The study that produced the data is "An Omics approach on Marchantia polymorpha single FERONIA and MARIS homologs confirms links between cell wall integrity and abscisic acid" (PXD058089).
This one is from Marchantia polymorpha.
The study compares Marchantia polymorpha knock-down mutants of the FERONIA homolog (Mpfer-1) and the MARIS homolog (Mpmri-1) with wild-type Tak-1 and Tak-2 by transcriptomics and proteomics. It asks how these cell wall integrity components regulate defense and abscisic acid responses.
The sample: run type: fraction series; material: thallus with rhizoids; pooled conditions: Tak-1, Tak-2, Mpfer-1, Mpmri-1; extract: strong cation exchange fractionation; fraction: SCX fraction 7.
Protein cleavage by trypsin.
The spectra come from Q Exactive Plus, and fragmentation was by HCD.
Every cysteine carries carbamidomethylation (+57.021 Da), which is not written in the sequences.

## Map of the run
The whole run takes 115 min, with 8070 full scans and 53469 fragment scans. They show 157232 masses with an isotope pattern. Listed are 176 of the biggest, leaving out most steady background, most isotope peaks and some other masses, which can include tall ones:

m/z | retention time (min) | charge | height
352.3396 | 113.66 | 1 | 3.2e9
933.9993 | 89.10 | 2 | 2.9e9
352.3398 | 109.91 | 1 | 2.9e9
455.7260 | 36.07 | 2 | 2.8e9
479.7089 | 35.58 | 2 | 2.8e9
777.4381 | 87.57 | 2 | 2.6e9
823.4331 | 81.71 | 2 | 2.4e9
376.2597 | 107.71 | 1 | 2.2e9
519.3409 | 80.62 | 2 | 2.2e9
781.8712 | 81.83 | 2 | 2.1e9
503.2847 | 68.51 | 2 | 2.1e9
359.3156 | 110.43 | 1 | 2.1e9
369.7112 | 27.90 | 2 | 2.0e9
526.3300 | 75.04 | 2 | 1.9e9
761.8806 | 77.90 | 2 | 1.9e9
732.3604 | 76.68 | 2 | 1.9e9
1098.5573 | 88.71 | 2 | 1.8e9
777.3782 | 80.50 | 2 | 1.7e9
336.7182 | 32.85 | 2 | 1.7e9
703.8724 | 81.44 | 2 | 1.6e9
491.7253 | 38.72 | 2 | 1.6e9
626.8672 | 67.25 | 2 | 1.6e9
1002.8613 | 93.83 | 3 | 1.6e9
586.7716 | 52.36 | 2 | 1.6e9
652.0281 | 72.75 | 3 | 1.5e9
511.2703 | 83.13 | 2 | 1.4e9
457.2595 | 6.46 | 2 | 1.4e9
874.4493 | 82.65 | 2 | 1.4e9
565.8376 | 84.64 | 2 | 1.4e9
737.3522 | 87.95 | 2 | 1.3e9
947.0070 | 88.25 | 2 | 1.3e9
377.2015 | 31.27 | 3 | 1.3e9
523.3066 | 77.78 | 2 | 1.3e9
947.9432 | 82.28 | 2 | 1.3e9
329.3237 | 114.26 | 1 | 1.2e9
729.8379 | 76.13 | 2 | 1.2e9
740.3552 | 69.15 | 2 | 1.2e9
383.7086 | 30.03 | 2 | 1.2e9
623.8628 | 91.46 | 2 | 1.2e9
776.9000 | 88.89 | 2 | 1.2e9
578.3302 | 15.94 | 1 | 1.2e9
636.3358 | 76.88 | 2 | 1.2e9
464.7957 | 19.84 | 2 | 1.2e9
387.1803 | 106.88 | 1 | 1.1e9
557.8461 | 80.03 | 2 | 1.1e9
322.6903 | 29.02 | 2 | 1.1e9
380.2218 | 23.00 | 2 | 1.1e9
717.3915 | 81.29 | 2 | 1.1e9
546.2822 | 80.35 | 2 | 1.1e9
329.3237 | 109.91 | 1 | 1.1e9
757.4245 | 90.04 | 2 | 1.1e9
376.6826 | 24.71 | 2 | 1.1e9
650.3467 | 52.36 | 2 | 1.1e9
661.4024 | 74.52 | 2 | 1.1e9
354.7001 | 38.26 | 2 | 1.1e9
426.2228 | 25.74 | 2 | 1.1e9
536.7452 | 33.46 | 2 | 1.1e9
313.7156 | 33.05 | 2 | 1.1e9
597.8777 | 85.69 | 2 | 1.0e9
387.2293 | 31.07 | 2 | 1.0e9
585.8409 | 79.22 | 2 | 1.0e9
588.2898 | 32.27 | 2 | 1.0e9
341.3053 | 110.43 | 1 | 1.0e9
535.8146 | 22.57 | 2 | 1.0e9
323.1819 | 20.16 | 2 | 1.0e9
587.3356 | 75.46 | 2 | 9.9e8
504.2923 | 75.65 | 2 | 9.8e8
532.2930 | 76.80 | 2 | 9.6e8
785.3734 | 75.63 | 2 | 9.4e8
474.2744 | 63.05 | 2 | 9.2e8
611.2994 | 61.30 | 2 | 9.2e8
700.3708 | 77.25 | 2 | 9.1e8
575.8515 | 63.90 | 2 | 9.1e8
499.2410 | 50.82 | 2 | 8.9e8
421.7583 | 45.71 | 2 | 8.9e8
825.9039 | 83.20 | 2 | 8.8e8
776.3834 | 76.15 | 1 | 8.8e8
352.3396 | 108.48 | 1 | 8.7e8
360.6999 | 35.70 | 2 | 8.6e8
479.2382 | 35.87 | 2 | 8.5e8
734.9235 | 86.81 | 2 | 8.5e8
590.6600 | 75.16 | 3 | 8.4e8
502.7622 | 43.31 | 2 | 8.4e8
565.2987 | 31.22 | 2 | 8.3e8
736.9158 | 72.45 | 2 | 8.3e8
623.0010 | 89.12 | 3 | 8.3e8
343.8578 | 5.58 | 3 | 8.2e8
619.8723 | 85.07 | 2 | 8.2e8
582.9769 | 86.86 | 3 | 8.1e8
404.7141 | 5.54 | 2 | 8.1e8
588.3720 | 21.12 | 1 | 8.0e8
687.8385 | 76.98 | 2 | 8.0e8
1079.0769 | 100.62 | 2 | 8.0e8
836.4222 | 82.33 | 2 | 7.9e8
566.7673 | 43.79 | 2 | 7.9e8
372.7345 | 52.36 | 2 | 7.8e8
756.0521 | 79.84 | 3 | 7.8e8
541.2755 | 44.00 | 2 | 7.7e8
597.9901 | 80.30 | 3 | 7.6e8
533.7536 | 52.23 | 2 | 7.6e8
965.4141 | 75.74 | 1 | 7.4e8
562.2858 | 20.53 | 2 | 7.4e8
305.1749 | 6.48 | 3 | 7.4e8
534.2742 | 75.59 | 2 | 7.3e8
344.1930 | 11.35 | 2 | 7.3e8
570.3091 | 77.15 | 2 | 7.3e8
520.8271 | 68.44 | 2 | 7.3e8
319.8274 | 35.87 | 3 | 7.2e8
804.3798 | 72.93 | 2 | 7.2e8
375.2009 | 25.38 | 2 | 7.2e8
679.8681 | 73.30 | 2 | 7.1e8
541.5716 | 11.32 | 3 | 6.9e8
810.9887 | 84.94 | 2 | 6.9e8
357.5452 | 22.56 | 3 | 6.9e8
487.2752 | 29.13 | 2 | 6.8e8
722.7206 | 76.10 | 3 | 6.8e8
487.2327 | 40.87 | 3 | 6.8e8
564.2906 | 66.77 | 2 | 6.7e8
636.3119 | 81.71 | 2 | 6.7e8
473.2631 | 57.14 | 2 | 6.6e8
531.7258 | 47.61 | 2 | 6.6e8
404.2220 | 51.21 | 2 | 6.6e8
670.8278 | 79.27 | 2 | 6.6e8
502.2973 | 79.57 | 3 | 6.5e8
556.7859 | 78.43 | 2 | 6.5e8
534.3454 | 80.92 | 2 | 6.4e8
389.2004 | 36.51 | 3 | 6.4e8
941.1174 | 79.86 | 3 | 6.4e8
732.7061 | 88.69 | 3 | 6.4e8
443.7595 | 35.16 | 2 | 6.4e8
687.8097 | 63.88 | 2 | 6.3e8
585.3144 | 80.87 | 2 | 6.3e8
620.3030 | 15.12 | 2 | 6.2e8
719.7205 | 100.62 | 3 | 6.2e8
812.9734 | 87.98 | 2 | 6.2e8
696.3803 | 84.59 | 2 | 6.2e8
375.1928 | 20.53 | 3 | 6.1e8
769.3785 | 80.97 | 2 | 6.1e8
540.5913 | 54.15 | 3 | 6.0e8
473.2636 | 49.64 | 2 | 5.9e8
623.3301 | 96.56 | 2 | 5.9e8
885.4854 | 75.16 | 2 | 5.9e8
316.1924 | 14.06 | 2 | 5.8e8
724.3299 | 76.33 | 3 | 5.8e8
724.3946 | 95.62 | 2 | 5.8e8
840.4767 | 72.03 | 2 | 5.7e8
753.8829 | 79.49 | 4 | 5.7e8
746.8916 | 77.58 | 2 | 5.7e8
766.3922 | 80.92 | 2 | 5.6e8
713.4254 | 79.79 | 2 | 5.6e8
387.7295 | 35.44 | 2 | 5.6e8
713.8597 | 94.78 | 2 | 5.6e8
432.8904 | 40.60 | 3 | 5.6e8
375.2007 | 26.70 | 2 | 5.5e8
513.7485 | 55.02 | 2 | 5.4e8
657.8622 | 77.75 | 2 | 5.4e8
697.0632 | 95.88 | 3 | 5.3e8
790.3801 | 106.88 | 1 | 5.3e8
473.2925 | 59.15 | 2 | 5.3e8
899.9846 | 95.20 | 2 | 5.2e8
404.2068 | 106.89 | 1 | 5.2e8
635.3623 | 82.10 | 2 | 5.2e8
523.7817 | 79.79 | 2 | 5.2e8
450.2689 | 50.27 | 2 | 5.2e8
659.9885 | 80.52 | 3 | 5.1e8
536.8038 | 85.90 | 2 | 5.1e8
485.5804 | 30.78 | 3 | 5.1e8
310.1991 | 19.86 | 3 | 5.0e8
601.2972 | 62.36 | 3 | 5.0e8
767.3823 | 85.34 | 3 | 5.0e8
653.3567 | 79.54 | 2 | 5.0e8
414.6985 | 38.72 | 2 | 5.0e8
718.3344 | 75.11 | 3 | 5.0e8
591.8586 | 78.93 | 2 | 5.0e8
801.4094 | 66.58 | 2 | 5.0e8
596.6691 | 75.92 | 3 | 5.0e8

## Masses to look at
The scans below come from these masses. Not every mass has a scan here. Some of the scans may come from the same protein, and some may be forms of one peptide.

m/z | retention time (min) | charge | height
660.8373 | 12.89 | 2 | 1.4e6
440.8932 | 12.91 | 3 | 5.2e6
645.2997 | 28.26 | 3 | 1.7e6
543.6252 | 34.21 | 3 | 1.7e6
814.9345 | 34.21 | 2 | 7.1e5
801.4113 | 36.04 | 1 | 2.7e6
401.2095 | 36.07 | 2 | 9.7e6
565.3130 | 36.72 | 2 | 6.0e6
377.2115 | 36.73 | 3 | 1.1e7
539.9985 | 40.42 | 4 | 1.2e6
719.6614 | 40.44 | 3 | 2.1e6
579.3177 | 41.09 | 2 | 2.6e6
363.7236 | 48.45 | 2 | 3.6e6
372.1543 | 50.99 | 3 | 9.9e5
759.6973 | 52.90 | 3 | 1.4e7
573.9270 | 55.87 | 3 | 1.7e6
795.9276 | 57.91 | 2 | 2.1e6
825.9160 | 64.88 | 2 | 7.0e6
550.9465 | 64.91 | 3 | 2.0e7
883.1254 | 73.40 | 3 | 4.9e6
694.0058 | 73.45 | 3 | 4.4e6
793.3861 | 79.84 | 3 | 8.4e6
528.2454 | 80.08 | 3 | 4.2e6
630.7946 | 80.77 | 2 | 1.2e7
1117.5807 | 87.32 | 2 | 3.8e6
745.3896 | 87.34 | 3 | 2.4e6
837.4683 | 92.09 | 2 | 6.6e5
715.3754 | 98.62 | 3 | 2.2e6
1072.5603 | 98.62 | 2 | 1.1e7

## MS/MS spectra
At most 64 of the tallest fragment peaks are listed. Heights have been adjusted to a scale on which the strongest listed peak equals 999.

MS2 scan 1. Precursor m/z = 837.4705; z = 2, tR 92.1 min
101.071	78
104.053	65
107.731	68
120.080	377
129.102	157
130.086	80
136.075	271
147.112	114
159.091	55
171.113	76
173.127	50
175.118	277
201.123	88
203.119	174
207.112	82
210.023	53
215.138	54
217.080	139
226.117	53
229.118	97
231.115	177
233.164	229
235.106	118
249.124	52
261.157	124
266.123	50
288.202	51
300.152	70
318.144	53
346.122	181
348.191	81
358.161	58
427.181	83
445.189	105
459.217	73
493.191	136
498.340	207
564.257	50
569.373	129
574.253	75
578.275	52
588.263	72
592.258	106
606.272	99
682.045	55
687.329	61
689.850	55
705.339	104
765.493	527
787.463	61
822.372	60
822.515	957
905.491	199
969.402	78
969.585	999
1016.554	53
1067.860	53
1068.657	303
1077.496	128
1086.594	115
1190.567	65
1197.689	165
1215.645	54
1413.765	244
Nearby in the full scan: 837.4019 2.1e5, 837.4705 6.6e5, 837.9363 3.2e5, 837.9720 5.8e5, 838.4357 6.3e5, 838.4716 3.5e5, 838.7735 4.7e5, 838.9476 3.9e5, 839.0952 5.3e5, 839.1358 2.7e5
Fragment assignments: 175.118 (y1); 288.202 (y2); 498.340 (y4); 569.373 (y5); 765.493 (y7); 822.515 (y8); 969.585 (y9); 1068.657 (y10); 1197.689 (y11); 1413.765 (y13); 261.157 (b2); 348.191 (b3); 606.272 (b5); 705.339 (b6); 459.217 (b4-H2O); 588.263 (b5-H2O); 687.329 (b6-H2O); 233.164 (a2); 578.275 (a5); 171.113 (int. VA); 201.123 (int. EV-CO); 207.112 (int. FS-CO); 217.080 (int. SE); 229.118 (int. EV); 235.106 (int. FS); 346.122 (int. SEE); 358.161 (int. EEV); 445.189 (int. SEEV); 493.191 (int. FSEE); 120.080 (immonium F)
Rank 1: IFSEEVFGPVAPLIR
Probability: 0.99
Alternatives: none close
Protein: Succinate-semialdehyde dehydrogenase (Mp_6g21500, A0AAF6BUK0)

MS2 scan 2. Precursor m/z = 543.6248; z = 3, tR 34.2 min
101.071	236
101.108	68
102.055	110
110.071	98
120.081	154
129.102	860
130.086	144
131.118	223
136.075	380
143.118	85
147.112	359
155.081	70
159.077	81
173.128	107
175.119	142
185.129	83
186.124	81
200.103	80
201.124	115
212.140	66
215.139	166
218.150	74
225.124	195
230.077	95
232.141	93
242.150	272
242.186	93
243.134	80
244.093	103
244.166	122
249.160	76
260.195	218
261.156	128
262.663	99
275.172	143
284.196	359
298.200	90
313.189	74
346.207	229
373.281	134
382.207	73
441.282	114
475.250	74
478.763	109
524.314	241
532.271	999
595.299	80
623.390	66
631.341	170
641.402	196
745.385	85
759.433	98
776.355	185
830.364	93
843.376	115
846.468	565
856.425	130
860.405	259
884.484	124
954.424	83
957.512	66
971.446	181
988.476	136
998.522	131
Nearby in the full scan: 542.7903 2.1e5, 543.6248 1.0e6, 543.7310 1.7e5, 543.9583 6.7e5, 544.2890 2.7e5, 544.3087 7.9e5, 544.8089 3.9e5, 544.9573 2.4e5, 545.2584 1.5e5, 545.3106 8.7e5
Fragment assignments: 147.112 (y1); 218.150 (y2); 275.172 (y3); 346.207 (y4); 475.250 (y5); 532.271 (y6); 631.341 (y7); 745.385 (y8); 860.405 (y9); 988.476 (y10); 242.186 (b2); 441.282 (b4); 641.402 (b6); 884.484 (b8); 998.522 (b9); 129.102 (y1-H2O); 130.086 (y1-NH3); 201.124 (y2-NH3); 843.376 (y9-NH3); 971.446 (y10-NH3); 212.140 (b4-H2O^2+); 524.314 (b5-H2O); 262.663 (b5-H2O^2+); 623.390 (b6-H2O); 101.108 (a1); 200.103 (int. AGA); 313.189 (int. IAQ); 101.071 (immonium Q); 102.055 (immonium E)
Rank 1: KIAQTVQDNVGEAGAK
Probability: 0.99
Alternatives: none close
Protein: TMEM205-like domain-containing protein (AXG93_1543s1380, A0A176VYS2)

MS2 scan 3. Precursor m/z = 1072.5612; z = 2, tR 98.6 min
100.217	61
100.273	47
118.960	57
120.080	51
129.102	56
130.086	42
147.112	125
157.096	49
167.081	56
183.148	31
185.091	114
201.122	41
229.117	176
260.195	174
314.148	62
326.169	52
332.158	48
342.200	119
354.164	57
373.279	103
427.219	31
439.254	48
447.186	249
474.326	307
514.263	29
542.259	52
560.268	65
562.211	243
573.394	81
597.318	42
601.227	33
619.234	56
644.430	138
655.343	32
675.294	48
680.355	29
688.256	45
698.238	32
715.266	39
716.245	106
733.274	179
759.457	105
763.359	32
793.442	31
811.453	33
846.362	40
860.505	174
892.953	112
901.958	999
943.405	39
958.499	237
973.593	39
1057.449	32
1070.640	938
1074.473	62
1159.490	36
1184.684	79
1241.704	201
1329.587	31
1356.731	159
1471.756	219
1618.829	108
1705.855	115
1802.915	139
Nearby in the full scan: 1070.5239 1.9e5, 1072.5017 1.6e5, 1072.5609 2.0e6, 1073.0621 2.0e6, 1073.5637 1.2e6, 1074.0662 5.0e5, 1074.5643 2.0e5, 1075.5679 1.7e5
Fragment assignments: 147.112 (y1); 260.195 (y2); 373.279 (y3); 474.326 (y4); 573.394 (y5); 644.430 (y6); 759.457 (y7); 860.505 (y8); 973.593 (y9); 1070.640 (y10); 1184.684 (y11); 1241.704 (y12); 1356.731 (y13); 1471.756 (y14); 1618.829 (y15); 1705.855 (y16); 1802.915 (y17); 901.958 (y17^2+); 958.499 (y18^2+); 229.117 (b2); 342.200 (b3); 439.254 (b4); 1074.473 (b10); 129.102 (y1-H2O); 130.086 (y1-NH3); 892.953 (y17-H2O^2+); 655.343 (b6-H2O); 1057.449 (b10-NH3); 201.122 (a2); 157.096 (int. PS-CO); 167.081 (int. PS-H2O); 185.091 (int. PS); 314.148 (int. PSF-H2O); 326.169 (int. DLP); 332.158 (int. PSF); 427.219 (int. PLTD); 447.186 (int. PSFD); 562.211 (int. PSFDD); 597.318 (int. PLTDAV); 619.234 (int. PSFDDG); 120.080 (immonium F)
Rank 1: LDLPSFDDGNPLTDAVTLLK
Probability: 0.99
Alternatives: none close
Protein: Cyclase (Mp_6g02310, A0AAF6BMP5)

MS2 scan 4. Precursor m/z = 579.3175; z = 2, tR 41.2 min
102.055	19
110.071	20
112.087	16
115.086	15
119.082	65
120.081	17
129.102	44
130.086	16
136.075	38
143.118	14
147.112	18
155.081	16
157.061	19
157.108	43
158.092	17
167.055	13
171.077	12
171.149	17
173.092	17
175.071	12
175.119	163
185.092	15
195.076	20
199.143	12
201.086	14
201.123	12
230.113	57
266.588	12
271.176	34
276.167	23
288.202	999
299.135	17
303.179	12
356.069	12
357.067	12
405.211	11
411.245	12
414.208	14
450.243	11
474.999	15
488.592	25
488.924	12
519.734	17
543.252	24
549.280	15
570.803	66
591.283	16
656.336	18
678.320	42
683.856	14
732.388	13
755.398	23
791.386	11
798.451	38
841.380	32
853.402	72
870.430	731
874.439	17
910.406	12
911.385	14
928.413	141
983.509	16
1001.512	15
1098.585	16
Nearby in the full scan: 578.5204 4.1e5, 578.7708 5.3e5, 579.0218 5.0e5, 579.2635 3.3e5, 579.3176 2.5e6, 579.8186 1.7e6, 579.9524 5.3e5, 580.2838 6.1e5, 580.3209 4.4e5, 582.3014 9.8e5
Fragment assignments: 175.119 (y1); 288.202 (y2); 1001.512 (y8); 414.208 (b3); 543.252 (b4); 656.336 (b5); 755.398 (b6); 870.430 (b7); 983.509 (b8); 157.108 (y1-H2O); 158.092 (y1-NH3); 271.176 (y2-NH3); 853.402 (b7-NH3); 570.803 (precursor-NH3^2+); 102.055 (immonium E); 112.087 (immonium R-NH3)
Rank 1: RQEELVDIR
Probability: 0.99
Alternatives: none close
Protein: Large ribosomal subunit protein uL29c (AXG93_4485s1200, A0A176WH53)

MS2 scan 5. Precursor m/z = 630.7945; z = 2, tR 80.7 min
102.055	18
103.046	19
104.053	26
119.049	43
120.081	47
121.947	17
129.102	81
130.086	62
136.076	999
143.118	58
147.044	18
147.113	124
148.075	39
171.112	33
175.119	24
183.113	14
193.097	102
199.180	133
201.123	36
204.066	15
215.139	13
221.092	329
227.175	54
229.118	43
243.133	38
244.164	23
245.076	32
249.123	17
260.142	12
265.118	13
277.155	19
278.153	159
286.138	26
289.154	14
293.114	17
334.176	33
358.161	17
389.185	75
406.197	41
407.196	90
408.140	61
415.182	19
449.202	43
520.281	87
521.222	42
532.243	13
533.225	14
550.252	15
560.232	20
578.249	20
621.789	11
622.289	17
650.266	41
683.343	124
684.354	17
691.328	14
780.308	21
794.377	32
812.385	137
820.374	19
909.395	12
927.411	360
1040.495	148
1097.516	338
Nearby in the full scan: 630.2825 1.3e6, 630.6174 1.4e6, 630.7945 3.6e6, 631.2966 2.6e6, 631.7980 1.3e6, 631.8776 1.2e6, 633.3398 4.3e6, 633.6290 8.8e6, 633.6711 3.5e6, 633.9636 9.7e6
Fragment assignments: 147.113 (y1); 278.153 (y2); 407.196 (y3); 520.281 (y4); 683.343 (y5); 812.385 (y6); 927.411 (y7); 1040.495 (y8); 1097.516 (y9); 221.092 (b2); 334.176 (b3); 449.202 (b4); 578.249 (b5); 129.102 (y1-H2O); 130.086 (y1-NH3); 260.142 (y2-H2O); 389.185 (y3-H2O); 794.377 (y6-H2O); 909.395 (y7-H2O); 560.232 (b5-H2O); 193.097 (a2); 550.252 (a5); 621.789 (precursor-H2O^2+); 143.118 (int. GL-CO); 171.112 (int. GL); 201.123 (int. LD-CO); 215.139 (int. LE-CO); 229.118 (int. LD); 243.133 (int. LE); 245.076 (int. DE); 265.118 (int. EY-CO); 277.155 (int. YL); 286.138 (int. GLD); 293.114 (int. EY); 358.161 (int. LDE); 406.197 (int. EYL); 408.140 (int. DEY); 415.182 (int. GLDE); 521.222 (int. LDEY); 102.055 (immonium E); 104.053 (immonium M); 136.076 (immonium Y)
Rank 1: YGLDEYLEMK
Probability: 0.99
Alternatives: none close
Protein: Succinate-semialdehyde dehydrogenase (Mp_6g21500, A0AAF6BUK0)

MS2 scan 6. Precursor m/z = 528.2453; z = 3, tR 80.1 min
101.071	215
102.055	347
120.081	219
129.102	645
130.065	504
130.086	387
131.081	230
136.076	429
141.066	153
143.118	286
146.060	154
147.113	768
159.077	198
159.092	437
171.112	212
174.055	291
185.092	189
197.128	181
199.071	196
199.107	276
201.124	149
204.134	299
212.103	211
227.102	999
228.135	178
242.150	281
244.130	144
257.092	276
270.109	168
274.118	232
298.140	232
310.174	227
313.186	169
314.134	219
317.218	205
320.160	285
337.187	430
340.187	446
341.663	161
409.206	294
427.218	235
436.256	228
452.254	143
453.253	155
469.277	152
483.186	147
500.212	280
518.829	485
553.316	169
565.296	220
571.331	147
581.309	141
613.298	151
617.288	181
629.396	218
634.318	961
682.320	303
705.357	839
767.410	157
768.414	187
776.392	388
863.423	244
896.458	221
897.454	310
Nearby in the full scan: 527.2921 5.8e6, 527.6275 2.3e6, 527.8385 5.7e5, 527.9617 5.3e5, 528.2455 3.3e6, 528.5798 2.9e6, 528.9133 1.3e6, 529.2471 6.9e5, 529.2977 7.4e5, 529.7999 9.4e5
Fragment assignments: none
Rank 1: no reliable match

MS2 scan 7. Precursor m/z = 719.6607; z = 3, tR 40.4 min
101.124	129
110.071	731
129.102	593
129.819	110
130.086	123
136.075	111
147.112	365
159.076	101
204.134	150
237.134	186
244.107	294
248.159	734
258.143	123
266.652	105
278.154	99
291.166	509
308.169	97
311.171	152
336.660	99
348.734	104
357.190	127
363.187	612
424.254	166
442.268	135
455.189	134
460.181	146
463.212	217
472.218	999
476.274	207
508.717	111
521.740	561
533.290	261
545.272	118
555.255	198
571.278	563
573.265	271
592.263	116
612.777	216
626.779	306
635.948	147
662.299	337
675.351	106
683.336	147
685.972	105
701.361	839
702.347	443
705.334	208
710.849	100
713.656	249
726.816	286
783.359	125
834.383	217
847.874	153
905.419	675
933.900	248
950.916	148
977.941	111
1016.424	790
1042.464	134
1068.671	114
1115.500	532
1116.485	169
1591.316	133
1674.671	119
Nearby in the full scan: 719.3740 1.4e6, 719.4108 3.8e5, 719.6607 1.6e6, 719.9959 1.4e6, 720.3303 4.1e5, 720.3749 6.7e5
Fragment assignments: 147.112 (y1); 204.134 (y2); 291.166 (y3); 463.212 (y5); 592.263 (y6); 705.334 (y7); 834.383 (y8); 905.419 (y9); 1042.464 (y10); 521.740 (y10^2+); 571.278 (y11^2+); 685.972 (y19^3+); 159.076 (b2); 258.143 (b3); 1016.424 (b9); 508.717 (b9^2+); 1115.500 (b10); 626.779 (b11^2+); 662.299 (b12^2+); 726.816 (b13^2+); 783.359 (b14^2+); 847.874 (b15^2+); 933.900 (b17^2+); 129.102 (y1-H2O); 130.086 (y1-NH3); 713.656 (precursor-H2O^3+); 237.134 (int. VH); 308.169 (int. VHA); 110.071 (immonium H)
Rank 1: TGVEEDRNDVHAELEGDSGK
Probability: 0.99
Alternatives: none close
Protein: DUF6821 domain-containing protein (AXG93_3005s1210, A0A176WNF2)

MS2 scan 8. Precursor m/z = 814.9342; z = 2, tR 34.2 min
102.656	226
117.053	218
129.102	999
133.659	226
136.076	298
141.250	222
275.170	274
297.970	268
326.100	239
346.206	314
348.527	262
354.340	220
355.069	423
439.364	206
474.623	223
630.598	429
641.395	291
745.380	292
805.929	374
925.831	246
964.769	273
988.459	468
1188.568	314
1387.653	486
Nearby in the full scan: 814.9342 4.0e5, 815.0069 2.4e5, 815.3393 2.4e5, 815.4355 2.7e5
Same neutral mass as scan 2, in a different charge state and at about the same time. Recurring here: scan 2's b6, y3, y4, y8 and y10.
Fragment assignments: 275.170 (y3); 346.206 (y4); 745.380 (y8); 988.459 (y10); 641.395 (b6); 129.102 (y1-H2O); 805.929 (precursor-H2O^2+)
Rank 1: KIAQTVQDNVGEAGAK
Probability: 0.90
Alternatives: none close
Protein: TMEM205-like domain-containing protein (AXG93_1543s1380, A0A176VYS2)

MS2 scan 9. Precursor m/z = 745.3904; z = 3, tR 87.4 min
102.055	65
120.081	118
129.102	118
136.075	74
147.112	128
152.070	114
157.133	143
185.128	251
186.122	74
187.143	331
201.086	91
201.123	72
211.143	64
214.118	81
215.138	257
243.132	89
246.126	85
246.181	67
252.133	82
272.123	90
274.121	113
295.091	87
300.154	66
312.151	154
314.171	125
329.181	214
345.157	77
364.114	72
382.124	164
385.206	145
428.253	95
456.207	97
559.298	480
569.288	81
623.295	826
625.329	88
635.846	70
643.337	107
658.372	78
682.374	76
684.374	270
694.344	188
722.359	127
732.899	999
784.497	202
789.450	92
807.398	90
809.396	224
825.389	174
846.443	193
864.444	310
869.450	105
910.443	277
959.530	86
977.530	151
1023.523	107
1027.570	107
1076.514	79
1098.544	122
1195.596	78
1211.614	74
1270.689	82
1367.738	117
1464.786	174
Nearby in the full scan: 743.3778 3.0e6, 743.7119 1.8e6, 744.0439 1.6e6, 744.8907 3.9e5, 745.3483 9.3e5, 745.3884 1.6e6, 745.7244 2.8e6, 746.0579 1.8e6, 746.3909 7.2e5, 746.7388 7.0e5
Fragment assignments: 623.295 (y5); 312.151 (y5^2+); 722.359 (y6); 809.396 (y7); 910.443 (y8); 1023.523 (y9); 215.138 (b2); 329.181 (b3); 428.253 (b4); 643.337 (b6); 1098.544 (b11); 1211.614 (b12); 559.298 (y5-CH4SO); 846.443 (y8-CH4SO); 959.530 (y9-CH4SO); 625.329 (b6-H2O); 187.143 (a2); 300.154 (int. GEL); 385.206 (int. TSVP); 456.207 (int. PATGE); 569.288 (int. PATGEL); 102.055 (immonium E); 120.081 (immonium F)
Rank 1: TLNVTNPATGELLTSVPFM[+15.9949]GR
Probability: 0.99
Alternatives: none close
Protein: Succinate-semialdehyde dehydrogenase (Mp_6g21500, A0AAF6BUK0)

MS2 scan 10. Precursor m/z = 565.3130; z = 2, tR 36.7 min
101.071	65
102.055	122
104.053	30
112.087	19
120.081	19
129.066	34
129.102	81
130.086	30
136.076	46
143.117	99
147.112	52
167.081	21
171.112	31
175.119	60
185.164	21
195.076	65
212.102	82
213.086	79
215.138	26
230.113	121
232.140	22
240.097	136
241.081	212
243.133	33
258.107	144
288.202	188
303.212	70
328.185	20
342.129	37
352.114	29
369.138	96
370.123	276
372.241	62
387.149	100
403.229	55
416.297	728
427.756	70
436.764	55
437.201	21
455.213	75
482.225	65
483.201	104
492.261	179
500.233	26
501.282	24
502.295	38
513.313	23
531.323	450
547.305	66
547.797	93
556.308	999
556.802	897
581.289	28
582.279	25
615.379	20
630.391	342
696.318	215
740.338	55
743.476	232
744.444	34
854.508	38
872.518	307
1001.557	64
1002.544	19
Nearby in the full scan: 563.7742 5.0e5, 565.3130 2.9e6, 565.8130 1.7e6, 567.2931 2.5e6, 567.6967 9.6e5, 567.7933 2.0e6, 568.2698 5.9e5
Fragment assignments: 147.112 (y1); 303.212 (y2); 416.297 (y3); 531.323 (y4); 630.391 (y5); 743.476 (y6); 372.241 (y6^2+); 872.518 (y7); 436.764 (y7^2+); 1001.557 (y8); 501.282 (y8^2+); 258.107 (b2); 387.149 (b3); 500.233 (b4); 492.261 (b8^2+); 129.102 (y1-H2O); 130.086 (y1-NH3); 513.313 (y4-H2O); 854.508 (y7-H2O); 427.756 (y7-H2O^2+); 240.097 (b2-H2O); 241.081 (b2-NH3); 369.138 (b3-H2O); 370.123 (b3-NH3); 482.225 (b4-H2O); 581.289 (b5-H2O); 582.279 (b5-NH3); 696.318 (b6-H2O); 101.071 (a1); 230.113 (a2); 556.308 (precursor-H2O^2+); 556.802 (precursor-NH3^2+); 215.138 (int. EL-CO); 243.133 (int. EL); 328.185 (int. LVD); 102.055 (immonium E); 112.087 (immonium R-NH3)
Rank 1: QEELVDIRK
Probability: 0.99
Alternatives: none close
Protein: Large ribosomal subunit protein uL29c (AXG93_4485s1200, A0A176WH53)

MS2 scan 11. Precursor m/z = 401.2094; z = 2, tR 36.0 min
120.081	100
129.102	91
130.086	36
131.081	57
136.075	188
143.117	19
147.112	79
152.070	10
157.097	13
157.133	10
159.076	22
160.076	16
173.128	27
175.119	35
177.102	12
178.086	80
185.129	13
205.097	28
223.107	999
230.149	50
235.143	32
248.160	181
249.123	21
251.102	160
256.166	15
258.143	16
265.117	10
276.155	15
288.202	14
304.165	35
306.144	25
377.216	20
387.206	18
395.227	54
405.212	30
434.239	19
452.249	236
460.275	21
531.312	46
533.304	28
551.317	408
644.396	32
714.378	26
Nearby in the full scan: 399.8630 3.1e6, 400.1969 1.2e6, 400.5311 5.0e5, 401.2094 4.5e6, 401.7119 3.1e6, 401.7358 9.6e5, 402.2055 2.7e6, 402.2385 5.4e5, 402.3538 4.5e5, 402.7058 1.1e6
Fragment assignments: 147.112 (y1); 248.160 (y2); 395.227 (y3); 452.249 (y4); 551.317 (y5); 714.378 (y6); 251.102 (b2); 129.102 (y1-H2O); 130.086 (y1-NH3); 230.149 (y2-H2O); 377.216 (y3-H2O); 434.239 (y4-H2O); 533.304 (y5-H2O); 223.107 (a2); 157.097 (int. VG); 177.102 (int. GF-CO); 205.097 (int. GF); 249.123 (int. FT); 304.165 (int. VGF); 306.144 (int. GFT); 405.212 (int. VGFT); 120.081 (immonium F); 136.075 (immonium Y)
Rank 1: SYVGFTK
Probability: 0.99
Alternatives: none close
Protein: Cyclase (Mp_6g02310, A0AAF6BMP5)

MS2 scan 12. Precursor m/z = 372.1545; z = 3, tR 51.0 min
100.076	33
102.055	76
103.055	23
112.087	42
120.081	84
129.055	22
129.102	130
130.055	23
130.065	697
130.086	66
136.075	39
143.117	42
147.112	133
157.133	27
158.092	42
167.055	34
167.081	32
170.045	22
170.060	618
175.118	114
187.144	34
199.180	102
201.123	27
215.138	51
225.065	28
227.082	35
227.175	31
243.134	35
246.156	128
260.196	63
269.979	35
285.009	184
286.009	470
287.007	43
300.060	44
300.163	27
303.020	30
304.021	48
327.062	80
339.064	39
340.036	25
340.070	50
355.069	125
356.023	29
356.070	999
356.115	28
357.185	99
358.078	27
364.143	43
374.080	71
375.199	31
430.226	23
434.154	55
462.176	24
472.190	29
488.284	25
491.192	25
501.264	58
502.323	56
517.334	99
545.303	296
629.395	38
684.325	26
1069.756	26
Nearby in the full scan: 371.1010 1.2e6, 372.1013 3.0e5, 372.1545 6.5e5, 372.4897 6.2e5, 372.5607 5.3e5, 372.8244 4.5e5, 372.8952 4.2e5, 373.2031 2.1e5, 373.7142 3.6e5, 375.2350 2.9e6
Fragment assignments: none
Rank 1: none found

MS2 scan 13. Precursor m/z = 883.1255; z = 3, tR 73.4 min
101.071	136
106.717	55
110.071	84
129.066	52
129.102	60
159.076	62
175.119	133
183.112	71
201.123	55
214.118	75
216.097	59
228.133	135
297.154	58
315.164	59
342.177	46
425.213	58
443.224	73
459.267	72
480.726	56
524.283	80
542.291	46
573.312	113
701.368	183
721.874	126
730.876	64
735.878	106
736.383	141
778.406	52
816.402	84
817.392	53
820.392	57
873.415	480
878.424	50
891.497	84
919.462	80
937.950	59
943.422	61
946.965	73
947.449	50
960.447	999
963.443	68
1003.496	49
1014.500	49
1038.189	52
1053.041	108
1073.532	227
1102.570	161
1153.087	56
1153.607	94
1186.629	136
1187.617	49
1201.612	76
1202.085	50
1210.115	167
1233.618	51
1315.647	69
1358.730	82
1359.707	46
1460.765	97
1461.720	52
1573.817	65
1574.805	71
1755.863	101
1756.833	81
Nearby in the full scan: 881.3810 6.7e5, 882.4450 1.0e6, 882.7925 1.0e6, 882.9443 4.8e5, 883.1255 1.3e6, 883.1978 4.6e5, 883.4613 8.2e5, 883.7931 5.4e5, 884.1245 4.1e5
Fragment assignments: 175.119 (y1); 459.267 (y4); 573.312 (y5); 701.368 (y6); 816.402 (y7); 873.415 (y8); 960.447 (y9); 480.726 (y9^2+); 1073.532 (y10); 1186.629 (y11); 1315.647 (y12); 1755.863 (y16); 878.424 (y16^2+); 946.965 (y17^2+); 1003.496 (y18^2+); 1053.041 (y19^2+); 1102.570 (y20^2+); 1153.087 (y21^2+); 1210.115 (y22^2+); 129.066 (b2); 228.133 (b3); 342.177 (b4); 443.224 (b5); 542.291 (b6); 891.497 (b9); 730.876 (b14^2+); 1573.817 (b15); 943.422 (y9-NH3); 937.950 (y17-H2O^2+); 1201.612 (y22-NH3^2+); 425.213 (b5-H2O); 524.283 (b6-H2O); 721.874 (b14-H2O^2+); 778.406 (b15-H2O^2+); 101.071 (a2); 183.112 (int. TV-H2O); 201.123 (int. TV); 214.118 (int. VN); 216.097 (int. NT); 297.154 (int. VNT-H2O); 315.164 (int. VNT); 110.071 (immonium H)
Rank 1: GAVNTVVLHPNQTELISGDQNGNIR as its M+1 isotope
Probability: 0.99
Alternatives: none close
Protein: Uncharacterized protein (AXG93_4225s1380, A0A176WSM7)

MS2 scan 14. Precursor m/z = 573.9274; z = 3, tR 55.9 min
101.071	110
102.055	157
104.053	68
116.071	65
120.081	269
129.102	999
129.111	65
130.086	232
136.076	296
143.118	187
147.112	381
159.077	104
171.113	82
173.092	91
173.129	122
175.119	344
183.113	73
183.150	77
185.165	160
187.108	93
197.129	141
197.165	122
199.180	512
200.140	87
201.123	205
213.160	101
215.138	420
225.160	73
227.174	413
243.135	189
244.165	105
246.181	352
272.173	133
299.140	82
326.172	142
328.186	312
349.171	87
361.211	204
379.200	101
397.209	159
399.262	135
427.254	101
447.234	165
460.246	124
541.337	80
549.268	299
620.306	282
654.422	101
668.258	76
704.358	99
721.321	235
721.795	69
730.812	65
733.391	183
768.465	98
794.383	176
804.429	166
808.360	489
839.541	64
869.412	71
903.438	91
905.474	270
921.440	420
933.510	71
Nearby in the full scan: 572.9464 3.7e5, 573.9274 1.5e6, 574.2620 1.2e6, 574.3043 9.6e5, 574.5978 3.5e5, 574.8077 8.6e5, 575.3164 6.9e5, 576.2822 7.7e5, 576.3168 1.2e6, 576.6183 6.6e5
Fragment assignments: none
Rank 1: no confident match

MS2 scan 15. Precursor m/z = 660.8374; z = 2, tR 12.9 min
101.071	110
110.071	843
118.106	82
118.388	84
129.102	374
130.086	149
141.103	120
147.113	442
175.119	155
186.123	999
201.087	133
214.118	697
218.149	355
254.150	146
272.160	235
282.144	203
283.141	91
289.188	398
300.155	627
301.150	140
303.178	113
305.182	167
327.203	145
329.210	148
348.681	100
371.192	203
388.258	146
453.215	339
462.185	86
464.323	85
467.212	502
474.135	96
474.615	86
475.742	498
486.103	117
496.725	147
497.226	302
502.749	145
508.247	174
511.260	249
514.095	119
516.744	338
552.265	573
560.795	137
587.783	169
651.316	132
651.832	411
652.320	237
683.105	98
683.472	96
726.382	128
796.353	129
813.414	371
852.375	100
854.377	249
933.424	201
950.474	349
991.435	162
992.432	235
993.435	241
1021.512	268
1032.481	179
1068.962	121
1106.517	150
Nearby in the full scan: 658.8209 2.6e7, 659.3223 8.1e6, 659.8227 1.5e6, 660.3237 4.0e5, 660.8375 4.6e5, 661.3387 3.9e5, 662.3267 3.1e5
Fragment assignments: 147.113 (y1); 218.149 (y2); 289.188 (y3); 388.258 (y4); 726.382 (y7); 813.414 (y8); 950.474 (y9); 475.742 (y9^2+); 1021.512 (y10); 511.260 (y10^2+); 560.795 (y11^2+); 201.087 (b2); 300.155 (b3); 371.192 (b4); 508.247 (b5); 796.353 (b8); 933.424 (b9); 467.212 (b9^2+); 1032.481 (b10); 516.744 (b10^2+); 552.265 (b11^2+); 587.783 (b12^2+); 129.102 (y1-H2O); 130.086 (y1-NH3); 502.749 (y10-NH3^2+); 282.144 (b3-H2O); 272.160 (a3); 651.832 (precursor-H2O^2+); 652.320 (precursor-NH3^2+); 110.071 (immonium H)
Rank 1: [+42.0106]-GTVAHSNSHVAAK
Probability: 0.99
Alternatives: none close
Protein: Succinate-semialdehyde dehydrogenase (Mp_6g21500, A0AAF6BUK0)

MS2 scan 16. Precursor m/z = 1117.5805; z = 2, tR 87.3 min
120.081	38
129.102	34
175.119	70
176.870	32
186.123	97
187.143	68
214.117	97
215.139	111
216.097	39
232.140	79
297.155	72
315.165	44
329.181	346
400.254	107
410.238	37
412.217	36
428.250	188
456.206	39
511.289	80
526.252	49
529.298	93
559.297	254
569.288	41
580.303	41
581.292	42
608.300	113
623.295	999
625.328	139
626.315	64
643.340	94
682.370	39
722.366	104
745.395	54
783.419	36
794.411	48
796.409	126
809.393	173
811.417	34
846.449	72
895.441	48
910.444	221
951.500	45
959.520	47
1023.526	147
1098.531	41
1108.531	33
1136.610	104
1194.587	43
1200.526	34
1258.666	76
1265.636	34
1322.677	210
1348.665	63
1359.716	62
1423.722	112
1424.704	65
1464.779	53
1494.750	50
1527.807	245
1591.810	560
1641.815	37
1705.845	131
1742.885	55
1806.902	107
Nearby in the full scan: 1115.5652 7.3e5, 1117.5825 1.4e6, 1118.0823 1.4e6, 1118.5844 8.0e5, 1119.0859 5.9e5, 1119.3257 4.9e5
The same neutral mass as scan 9, at another charge and at about the same time. Recurring here: that scan's b4, b6, b11, y5, y6, y7, y8 and y9.
Fragment assignments: 175.119 (y1); 232.140 (y2); 623.295 (y5); 722.366 (y6); 809.393 (y7); 910.444 (y8); 1023.526 (y9); 1136.610 (y10); 1322.677 (y12); 1423.722 (y13); 1494.750 (y14); 1591.810 (y15); 796.409 (y15^2+); 1705.845 (y16); 1806.902 (y17); 215.139 (b2); 329.181 (b3); 428.250 (b4); 529.298 (b5); 643.340 (b6); 1098.531 (b11); 559.297 (y5-CH4SO); 745.395 (y7-CH4SO); 846.449 (y8-CH4SO); 1359.716 (y13-CH4SO); 1527.807 (y15-CH4SO); 410.238 (b4-H2O); 511.289 (b5-H2O); 625.328 (b6-H2O); 626.315 (b6-NH3); 1194.587 (b12-NH3); 187.143 (a2); 400.254 (a4); 186.123 (int. NV-CO); 214.117 (int. NV); 216.097 (int. TN); 297.155 (int. NVT-H2O); 315.165 (int. NVT); 412.217 (int. VTNP); 456.206 (int. PATGE); 569.288 (int. PATGEL); 120.081 (immonium F)
Rank 1: TLNVTNPATGELLTSVPFM[+15.9949]GR
Probability: 0.99
Alternatives: none close
Protein: Succinate-semialdehyde dehydrogenase (Mp_6g21500, A0AAF6BUK0)

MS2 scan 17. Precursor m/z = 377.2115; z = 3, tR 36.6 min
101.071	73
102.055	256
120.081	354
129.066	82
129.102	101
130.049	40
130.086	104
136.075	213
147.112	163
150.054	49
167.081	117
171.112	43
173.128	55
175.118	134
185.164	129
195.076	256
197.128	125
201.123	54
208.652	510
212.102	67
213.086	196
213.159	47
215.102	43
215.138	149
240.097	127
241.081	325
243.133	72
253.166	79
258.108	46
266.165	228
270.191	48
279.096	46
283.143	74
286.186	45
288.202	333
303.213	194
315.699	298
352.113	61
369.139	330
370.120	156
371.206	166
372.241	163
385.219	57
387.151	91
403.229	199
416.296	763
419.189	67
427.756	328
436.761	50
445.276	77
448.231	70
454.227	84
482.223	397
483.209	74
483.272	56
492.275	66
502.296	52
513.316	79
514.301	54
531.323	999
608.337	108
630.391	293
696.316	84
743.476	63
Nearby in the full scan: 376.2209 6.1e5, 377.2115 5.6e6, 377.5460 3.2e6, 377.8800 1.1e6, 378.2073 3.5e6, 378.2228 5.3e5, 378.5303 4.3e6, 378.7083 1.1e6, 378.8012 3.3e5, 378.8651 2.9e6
Same neutral mass as scan 10, in a different charge state and at about the same time. The peaks in common include that scan's y1, y2, y3, y4, y5, y6, y6^2+ and y7^2+.
Fragment assignments: 147.112 (y1); 303.213 (y2); 416.296 (y3); 208.652 (y3^2+); 531.323 (y4); 266.165 (y4^2+); 630.391 (y5); 315.699 (y5^2+); 743.476 (y6); 372.241 (y6^2+); 436.761 (y7^2+); 258.108 (b2); 387.151 (b3); 129.102 (y1-H2O); 130.086 (y1-NH3); 286.186 (y2-NH3); 513.316 (y4-H2O); 514.301 (y4-NH3); 427.756 (y7-H2O^2+); 492.275 (y8-H2O^2+); 240.097 (b2-H2O); 241.081 (b2-NH3); 369.139 (b3-H2O); 370.120 (b3-NH3); 482.223 (b4-H2O); 483.209 (b4-NH3); 696.316 (b6-H2O); 101.071 (a1); 371.206 (precursor-H2O^3+); 185.164 (int. LV-CO); 213.159 (int. LV); 215.102 (int. VD); 215.138 (int. EL-CO); 243.133 (int. EL); 270.191 (int. IR); 385.219 (int. DIR); 102.055 (immonium E)
Rank 1: QEELVDIRK
Probability: 0.99
Alternatives: none close
Protein: Large ribosomal subunit protein uL29c (AXG93_4485s1200, A0A176WH53)

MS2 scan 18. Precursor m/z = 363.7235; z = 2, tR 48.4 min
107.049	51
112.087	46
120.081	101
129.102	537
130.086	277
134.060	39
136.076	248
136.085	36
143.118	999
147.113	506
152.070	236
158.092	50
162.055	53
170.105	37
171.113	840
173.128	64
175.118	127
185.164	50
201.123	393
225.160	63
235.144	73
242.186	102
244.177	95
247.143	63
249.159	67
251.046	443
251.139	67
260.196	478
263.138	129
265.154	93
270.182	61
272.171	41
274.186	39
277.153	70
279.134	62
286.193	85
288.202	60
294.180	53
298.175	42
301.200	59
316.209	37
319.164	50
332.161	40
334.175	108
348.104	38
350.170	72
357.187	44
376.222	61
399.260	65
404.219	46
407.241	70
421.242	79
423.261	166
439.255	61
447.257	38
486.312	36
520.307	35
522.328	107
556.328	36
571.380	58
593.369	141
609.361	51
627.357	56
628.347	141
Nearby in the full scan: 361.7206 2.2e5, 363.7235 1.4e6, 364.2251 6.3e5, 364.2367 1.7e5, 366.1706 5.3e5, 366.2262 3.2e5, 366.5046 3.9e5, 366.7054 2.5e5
Fragment assignments: none
Rank 1: unassigned

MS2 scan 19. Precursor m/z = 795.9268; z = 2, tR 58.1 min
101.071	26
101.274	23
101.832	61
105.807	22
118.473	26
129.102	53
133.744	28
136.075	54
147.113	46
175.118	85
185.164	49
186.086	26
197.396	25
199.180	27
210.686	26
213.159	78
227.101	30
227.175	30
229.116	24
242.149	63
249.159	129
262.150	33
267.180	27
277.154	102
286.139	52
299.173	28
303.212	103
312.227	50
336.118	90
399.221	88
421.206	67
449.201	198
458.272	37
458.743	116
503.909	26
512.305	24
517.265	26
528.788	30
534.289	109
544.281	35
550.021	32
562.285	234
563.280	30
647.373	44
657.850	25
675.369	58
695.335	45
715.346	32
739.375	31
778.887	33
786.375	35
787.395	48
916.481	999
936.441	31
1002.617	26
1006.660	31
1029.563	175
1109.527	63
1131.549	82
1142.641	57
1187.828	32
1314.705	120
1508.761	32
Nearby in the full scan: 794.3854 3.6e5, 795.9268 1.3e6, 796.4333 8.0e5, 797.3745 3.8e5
Fragment assignments: 175.118 (y1); 303.212 (y2); 916.481 (y8); 458.743 (y8^2+); 1029.563 (y9); 1142.641 (y10); 1314.705 (y12); 657.850 (y12^2+); 739.375 (y13^2+); 277.154 (b2); 449.201 (b4); 562.285 (b5); 675.369 (b6); 544.281 (b5-H2O); 249.159 (a2); 421.206 (a4); 534.289 (a5); 647.373 (a6); 199.180 (int. II-CO); 227.175 (int. II); 229.116 (int. DI); 286.139 (int. GDI); 336.118 (int. YGD); 399.221 (int. GDII); 101.071 (immonium Q); 136.075 (immonium Y)
Rank 1: IYGDIIPATTQDKR
Probability: 0.99
Alternatives: none close
Protein: Succinate-semialdehyde dehydrogenase (Mp_6g21500, A0AAF6BUK0)

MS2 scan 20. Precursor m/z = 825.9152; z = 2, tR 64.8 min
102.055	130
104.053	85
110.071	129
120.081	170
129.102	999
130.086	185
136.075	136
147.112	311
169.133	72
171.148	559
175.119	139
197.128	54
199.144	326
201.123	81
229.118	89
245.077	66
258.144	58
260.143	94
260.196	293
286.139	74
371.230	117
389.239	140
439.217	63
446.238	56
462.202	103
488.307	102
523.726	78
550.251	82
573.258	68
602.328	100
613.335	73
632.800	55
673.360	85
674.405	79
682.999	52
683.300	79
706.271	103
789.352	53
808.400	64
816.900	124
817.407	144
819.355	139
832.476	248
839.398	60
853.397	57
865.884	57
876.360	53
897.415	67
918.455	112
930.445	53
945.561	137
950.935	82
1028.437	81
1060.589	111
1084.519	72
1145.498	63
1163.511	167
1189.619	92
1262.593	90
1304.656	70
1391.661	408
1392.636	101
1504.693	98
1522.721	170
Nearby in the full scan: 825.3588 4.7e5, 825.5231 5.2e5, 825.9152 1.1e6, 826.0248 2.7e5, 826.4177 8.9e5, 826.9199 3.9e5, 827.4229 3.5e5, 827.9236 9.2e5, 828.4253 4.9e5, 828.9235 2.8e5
Fragment assignments: 147.112 (y1); 260.196 (y2); 389.239 (y3); 488.307 (y4); 674.405 (y6); 832.476 (y8); 945.561 (y9); 1060.589 (y10); 1189.619 (y11); 1304.656 (y12); 1522.721 (y14); 260.143 (b2); 462.202 (b4); 706.271 (b6); 819.355 (b7); 1262.593 (b12); 129.102 (y1-H2O); 130.086 (y1-NH3); 371.230 (y3-H2O); 523.726 (b10-H2O^2+); 573.258 (b11-H2O^2+); 817.407 (precursor-NH3^2+); 171.148 (int. VV-CO); 199.144 (int. VV); 201.123 (int. DI-CO); 229.118 (int. DI); 245.077 (int. DE); 286.139 (int. DIG); 102.055 (immonium E); 104.053 (immonium M)
Rank 1: KMSDEDIGTSVVELK
Probability: 0.99
Alternatives: none close
Protein: Large ribosomal subunit protein uL29c (AXG93_4485s1200, A0A176WH53)

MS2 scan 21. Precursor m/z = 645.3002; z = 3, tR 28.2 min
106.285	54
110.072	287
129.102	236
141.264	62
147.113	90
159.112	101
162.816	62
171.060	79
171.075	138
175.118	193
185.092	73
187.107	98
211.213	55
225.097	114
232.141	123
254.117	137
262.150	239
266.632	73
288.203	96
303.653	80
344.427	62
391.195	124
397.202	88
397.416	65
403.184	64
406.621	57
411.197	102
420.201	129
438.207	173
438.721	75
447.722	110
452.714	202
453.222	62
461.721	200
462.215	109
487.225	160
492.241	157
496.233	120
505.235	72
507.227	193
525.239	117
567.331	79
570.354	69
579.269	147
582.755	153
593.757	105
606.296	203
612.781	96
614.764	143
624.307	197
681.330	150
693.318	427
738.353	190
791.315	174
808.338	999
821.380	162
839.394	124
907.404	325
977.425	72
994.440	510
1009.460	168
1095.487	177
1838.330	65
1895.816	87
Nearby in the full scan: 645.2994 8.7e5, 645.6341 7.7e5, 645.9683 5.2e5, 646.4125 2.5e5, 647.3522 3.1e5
Fragment assignments: 175.118 (y1); 262.150 (y2); 391.195 (y3); 492.241 (y4); 579.269 (y5); 693.318 (y6); 808.338 (y7); 907.404 (y8); 994.440 (y9); 1095.487 (y10); 225.097 (b2); 438.207 (b4); 525.239 (b5); 624.307 (b6); 681.330 (b7); 738.353 (b8); 839.394 (b9); 420.201 (b9^2+); 791.315 (y7-NH3); 977.425 (y9-NH3); 507.227 (b5-H2O); 254.117 (b5-H2O^2+); 606.296 (b6-H2O); 303.653 (b6-H2O^2+); 821.380 (b9-H2O); 411.197 (b9-H2O^2+); 461.721 (b10-H2O^2+); 462.215 (b10-NH3^2+); 1009.460 (b11-H2O); 505.235 (b11-H2O^2+); 612.781 (b13-NH3^2+); 159.112 (int. VS-CO); 187.107 (int. VS); 403.184 (int. TSVD); 110.072 (immonium H)
Rank 1: HSNVSVGGTTSVDNSTESR
Probability: 0.99
Alternatives: none close
Protein: TMEM205-like domain-containing protein (AXG93_1543s1380, A0A176VYS2)

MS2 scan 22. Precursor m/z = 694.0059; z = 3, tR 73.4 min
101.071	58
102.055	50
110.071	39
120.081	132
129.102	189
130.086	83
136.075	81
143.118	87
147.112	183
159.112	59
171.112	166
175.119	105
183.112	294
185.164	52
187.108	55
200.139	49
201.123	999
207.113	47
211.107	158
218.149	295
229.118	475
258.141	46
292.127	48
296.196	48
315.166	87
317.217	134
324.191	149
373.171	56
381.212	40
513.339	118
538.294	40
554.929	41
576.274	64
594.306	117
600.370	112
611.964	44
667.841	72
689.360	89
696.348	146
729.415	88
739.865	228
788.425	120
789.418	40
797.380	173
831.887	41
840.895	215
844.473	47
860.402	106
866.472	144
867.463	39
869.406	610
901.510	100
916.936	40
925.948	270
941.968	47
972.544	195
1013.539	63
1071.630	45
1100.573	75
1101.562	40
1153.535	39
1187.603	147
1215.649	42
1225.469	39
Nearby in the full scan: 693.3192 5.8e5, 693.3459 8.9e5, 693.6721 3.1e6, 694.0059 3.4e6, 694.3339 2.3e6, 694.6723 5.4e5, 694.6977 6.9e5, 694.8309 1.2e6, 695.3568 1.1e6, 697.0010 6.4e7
Fragment assignments: 147.112 (y1); 218.149 (y2); 317.217 (y3); 159.112 (y3^2+); 513.339 (y5); 600.370 (y6); 729.415 (y7); 866.472 (y8); 1013.539 (y9); 1100.573 (y10); 1187.603 (y11); 594.306 (y11^2+); 667.841 (y12^2+); 696.348 (y13^2+); 739.865 (y14^2+); 797.380 (y15^2+); 840.895 (y16^2+); 869.406 (y17^2+); 925.948 (y18^2+); 229.118 (b2); 129.102 (y1-H2O); 130.086 (y1-NH3); 200.139 (y2-H2O); 831.887 (y16-H2O^2+); 860.402 (y17-H2O^2+); 916.936 (y18-H2O^2+); 211.107 (b2-H2O); 324.191 (b3-H2O); 381.212 (b4-H2O); 102.055 (a1); 201.123 (a2); 143.118 (int. LG-CO); 171.112 (int. LG); 292.127 (int. SGF); 296.196 (int. PVV); 373.171 (int. LGSD); 110.071 (immonium H); 120.081 (immonium F)
Rank 1: EVLGSDSGFSSFHESPVVAK as its M+1 isotope
Probability: 0.99
Alternatives: none close
Protein: DUF6821 domain-containing protein (AXG93_3005s1210, A0A176WNF2)

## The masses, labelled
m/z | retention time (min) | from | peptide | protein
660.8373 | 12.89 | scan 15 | [+42.0106]-GTVAHSNSHVAAK | Succinate-semialdehyde dehydrogenase (A0AAF6BUK0)
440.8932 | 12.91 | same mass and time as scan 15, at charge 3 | [+42.0106]-GTVAHSNSHVAAK | Succinate-semialdehyde dehydrogenase (A0AAF6BUK0)
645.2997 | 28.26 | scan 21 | HSNVSVGGTTSVDNSTESR | TMEM205-like domain-containing protein (A0A176VYS2)
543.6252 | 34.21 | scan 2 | KIAQTVQDNVGEAGAK | TMEM205-like domain-containing protein (A0A176VYS2)
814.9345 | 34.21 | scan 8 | KIAQTVQDNVGEAGAK | TMEM205-like domain-containing protein (A0A176VYS2)
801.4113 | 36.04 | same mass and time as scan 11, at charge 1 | SYVGFTK | Cyclase (A0AAF6BMP5)
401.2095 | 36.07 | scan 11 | SYVGFTK | Cyclase (A0AAF6BMP5)
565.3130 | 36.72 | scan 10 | QEELVDIRK | Large ribosomal subunit protein uL29c (A0A176WH53)
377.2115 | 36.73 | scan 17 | QEELVDIRK | Large ribosomal subunit protein uL29c (A0A176WH53)
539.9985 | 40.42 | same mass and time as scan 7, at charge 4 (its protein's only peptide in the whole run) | TGVEEDRNDVHAELEGDSGK | DUF6821 domain-containing protein (A0A176WNF2) (rests on one peptide)
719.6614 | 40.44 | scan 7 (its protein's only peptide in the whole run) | TGVEEDRNDVHAELEGDSGK | DUF6821 domain-containing protein (A0A176WNF2) (rests on one peptide)
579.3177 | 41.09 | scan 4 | RQEELVDIR | Large ribosomal subunit protein uL29c (A0A176WH53)
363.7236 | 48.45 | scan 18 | unknown | -
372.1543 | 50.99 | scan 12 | unknown | -
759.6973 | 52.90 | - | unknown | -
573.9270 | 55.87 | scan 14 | unknown | -
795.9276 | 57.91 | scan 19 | IYGDIIPATTQDKR | Succinate-semialdehyde dehydrogenase (A0AAF6BUK0)
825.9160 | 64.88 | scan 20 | KMSDEDIGTSVVELK | Large ribosomal subunit protein uL29c (A0A176WH53)
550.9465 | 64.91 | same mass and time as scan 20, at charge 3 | KMSDEDIGTSVVELK | Large ribosomal subunit protein uL29c (A0A176WH53)
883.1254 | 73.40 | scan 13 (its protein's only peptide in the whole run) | GAVNTVVLHPNQTELISGDQNGNIR as its M+1 isotope | Uncharacterized protein (A0A176WSM7) (rests on one peptide)
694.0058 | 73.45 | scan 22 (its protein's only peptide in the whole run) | EVLGSDSGFSSFHESPVVAK as its M+1 isotope | DUF6821 domain-containing protein (A0A176WNF2) (rests on one peptide)
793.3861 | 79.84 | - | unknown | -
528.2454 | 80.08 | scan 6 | unknown | -
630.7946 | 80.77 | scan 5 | YGLDEYLEMK | Succinate-semialdehyde dehydrogenase (A0AAF6BUK0)
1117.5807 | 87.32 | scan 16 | TLNVTNPATGELLTSVPFM[+15.9949]GR | Succinate-semialdehyde dehydrogenase (A0AAF6BUK0)
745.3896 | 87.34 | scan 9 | TLNVTNPATGELLTSVPFM[+15.9949]GR | Succinate-semialdehyde dehydrogenase (A0AAF6BUK0)
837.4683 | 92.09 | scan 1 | IFSEEVFGPVAPLIR | Succinate-semialdehyde dehydrogenase (A0AAF6BUK0)
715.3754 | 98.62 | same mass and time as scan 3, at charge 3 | LDLPSFDDGNPLTDAVTLLK | Cyclase (A0AAF6BMP5)
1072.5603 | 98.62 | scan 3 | LDLPSFDDGNPLTDAVTLLK | Cyclase (A0AAF6BMP5)

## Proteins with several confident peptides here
- Scans 1, 5, 9, 15, 16 and 19: 5 peptides of Succinate-semialdehyde dehydrogenase (Mp_6g21500, A0AAF6BUK0). These scans cover residues 31-43, 69-89, 168-181, 424-438 and 509-518 of its 528 residues.
- Scans 2, 8 and 21: 2 peptides of TMEM205-like domain-containing protein (AXG93_1543s1380, A0A176VYS2). These scans cover residues 281-296 and 708-726 of its 765 residues.
- Scans 3 and 11: 2 peptides of Cyclase (Mp_6g02310, A0AAF6BMP5). These scans cover residues 58-77 and 179-185 of its 264 residues.
- Scans 4, 10, 17 and 20: 3 peptides of Large ribosomal subunit protein uL29c (AXG93_4485s1200, A0A176WH53). These scans cover residues 59-82 of its 157 residues.
- Scans 7 and 22: 2 peptides of DUF6821 domain-containing protein (AXG93_3005s1210, A0A176WNF2). These scans cover residues 88-107 and 252-271 of its 392 residues.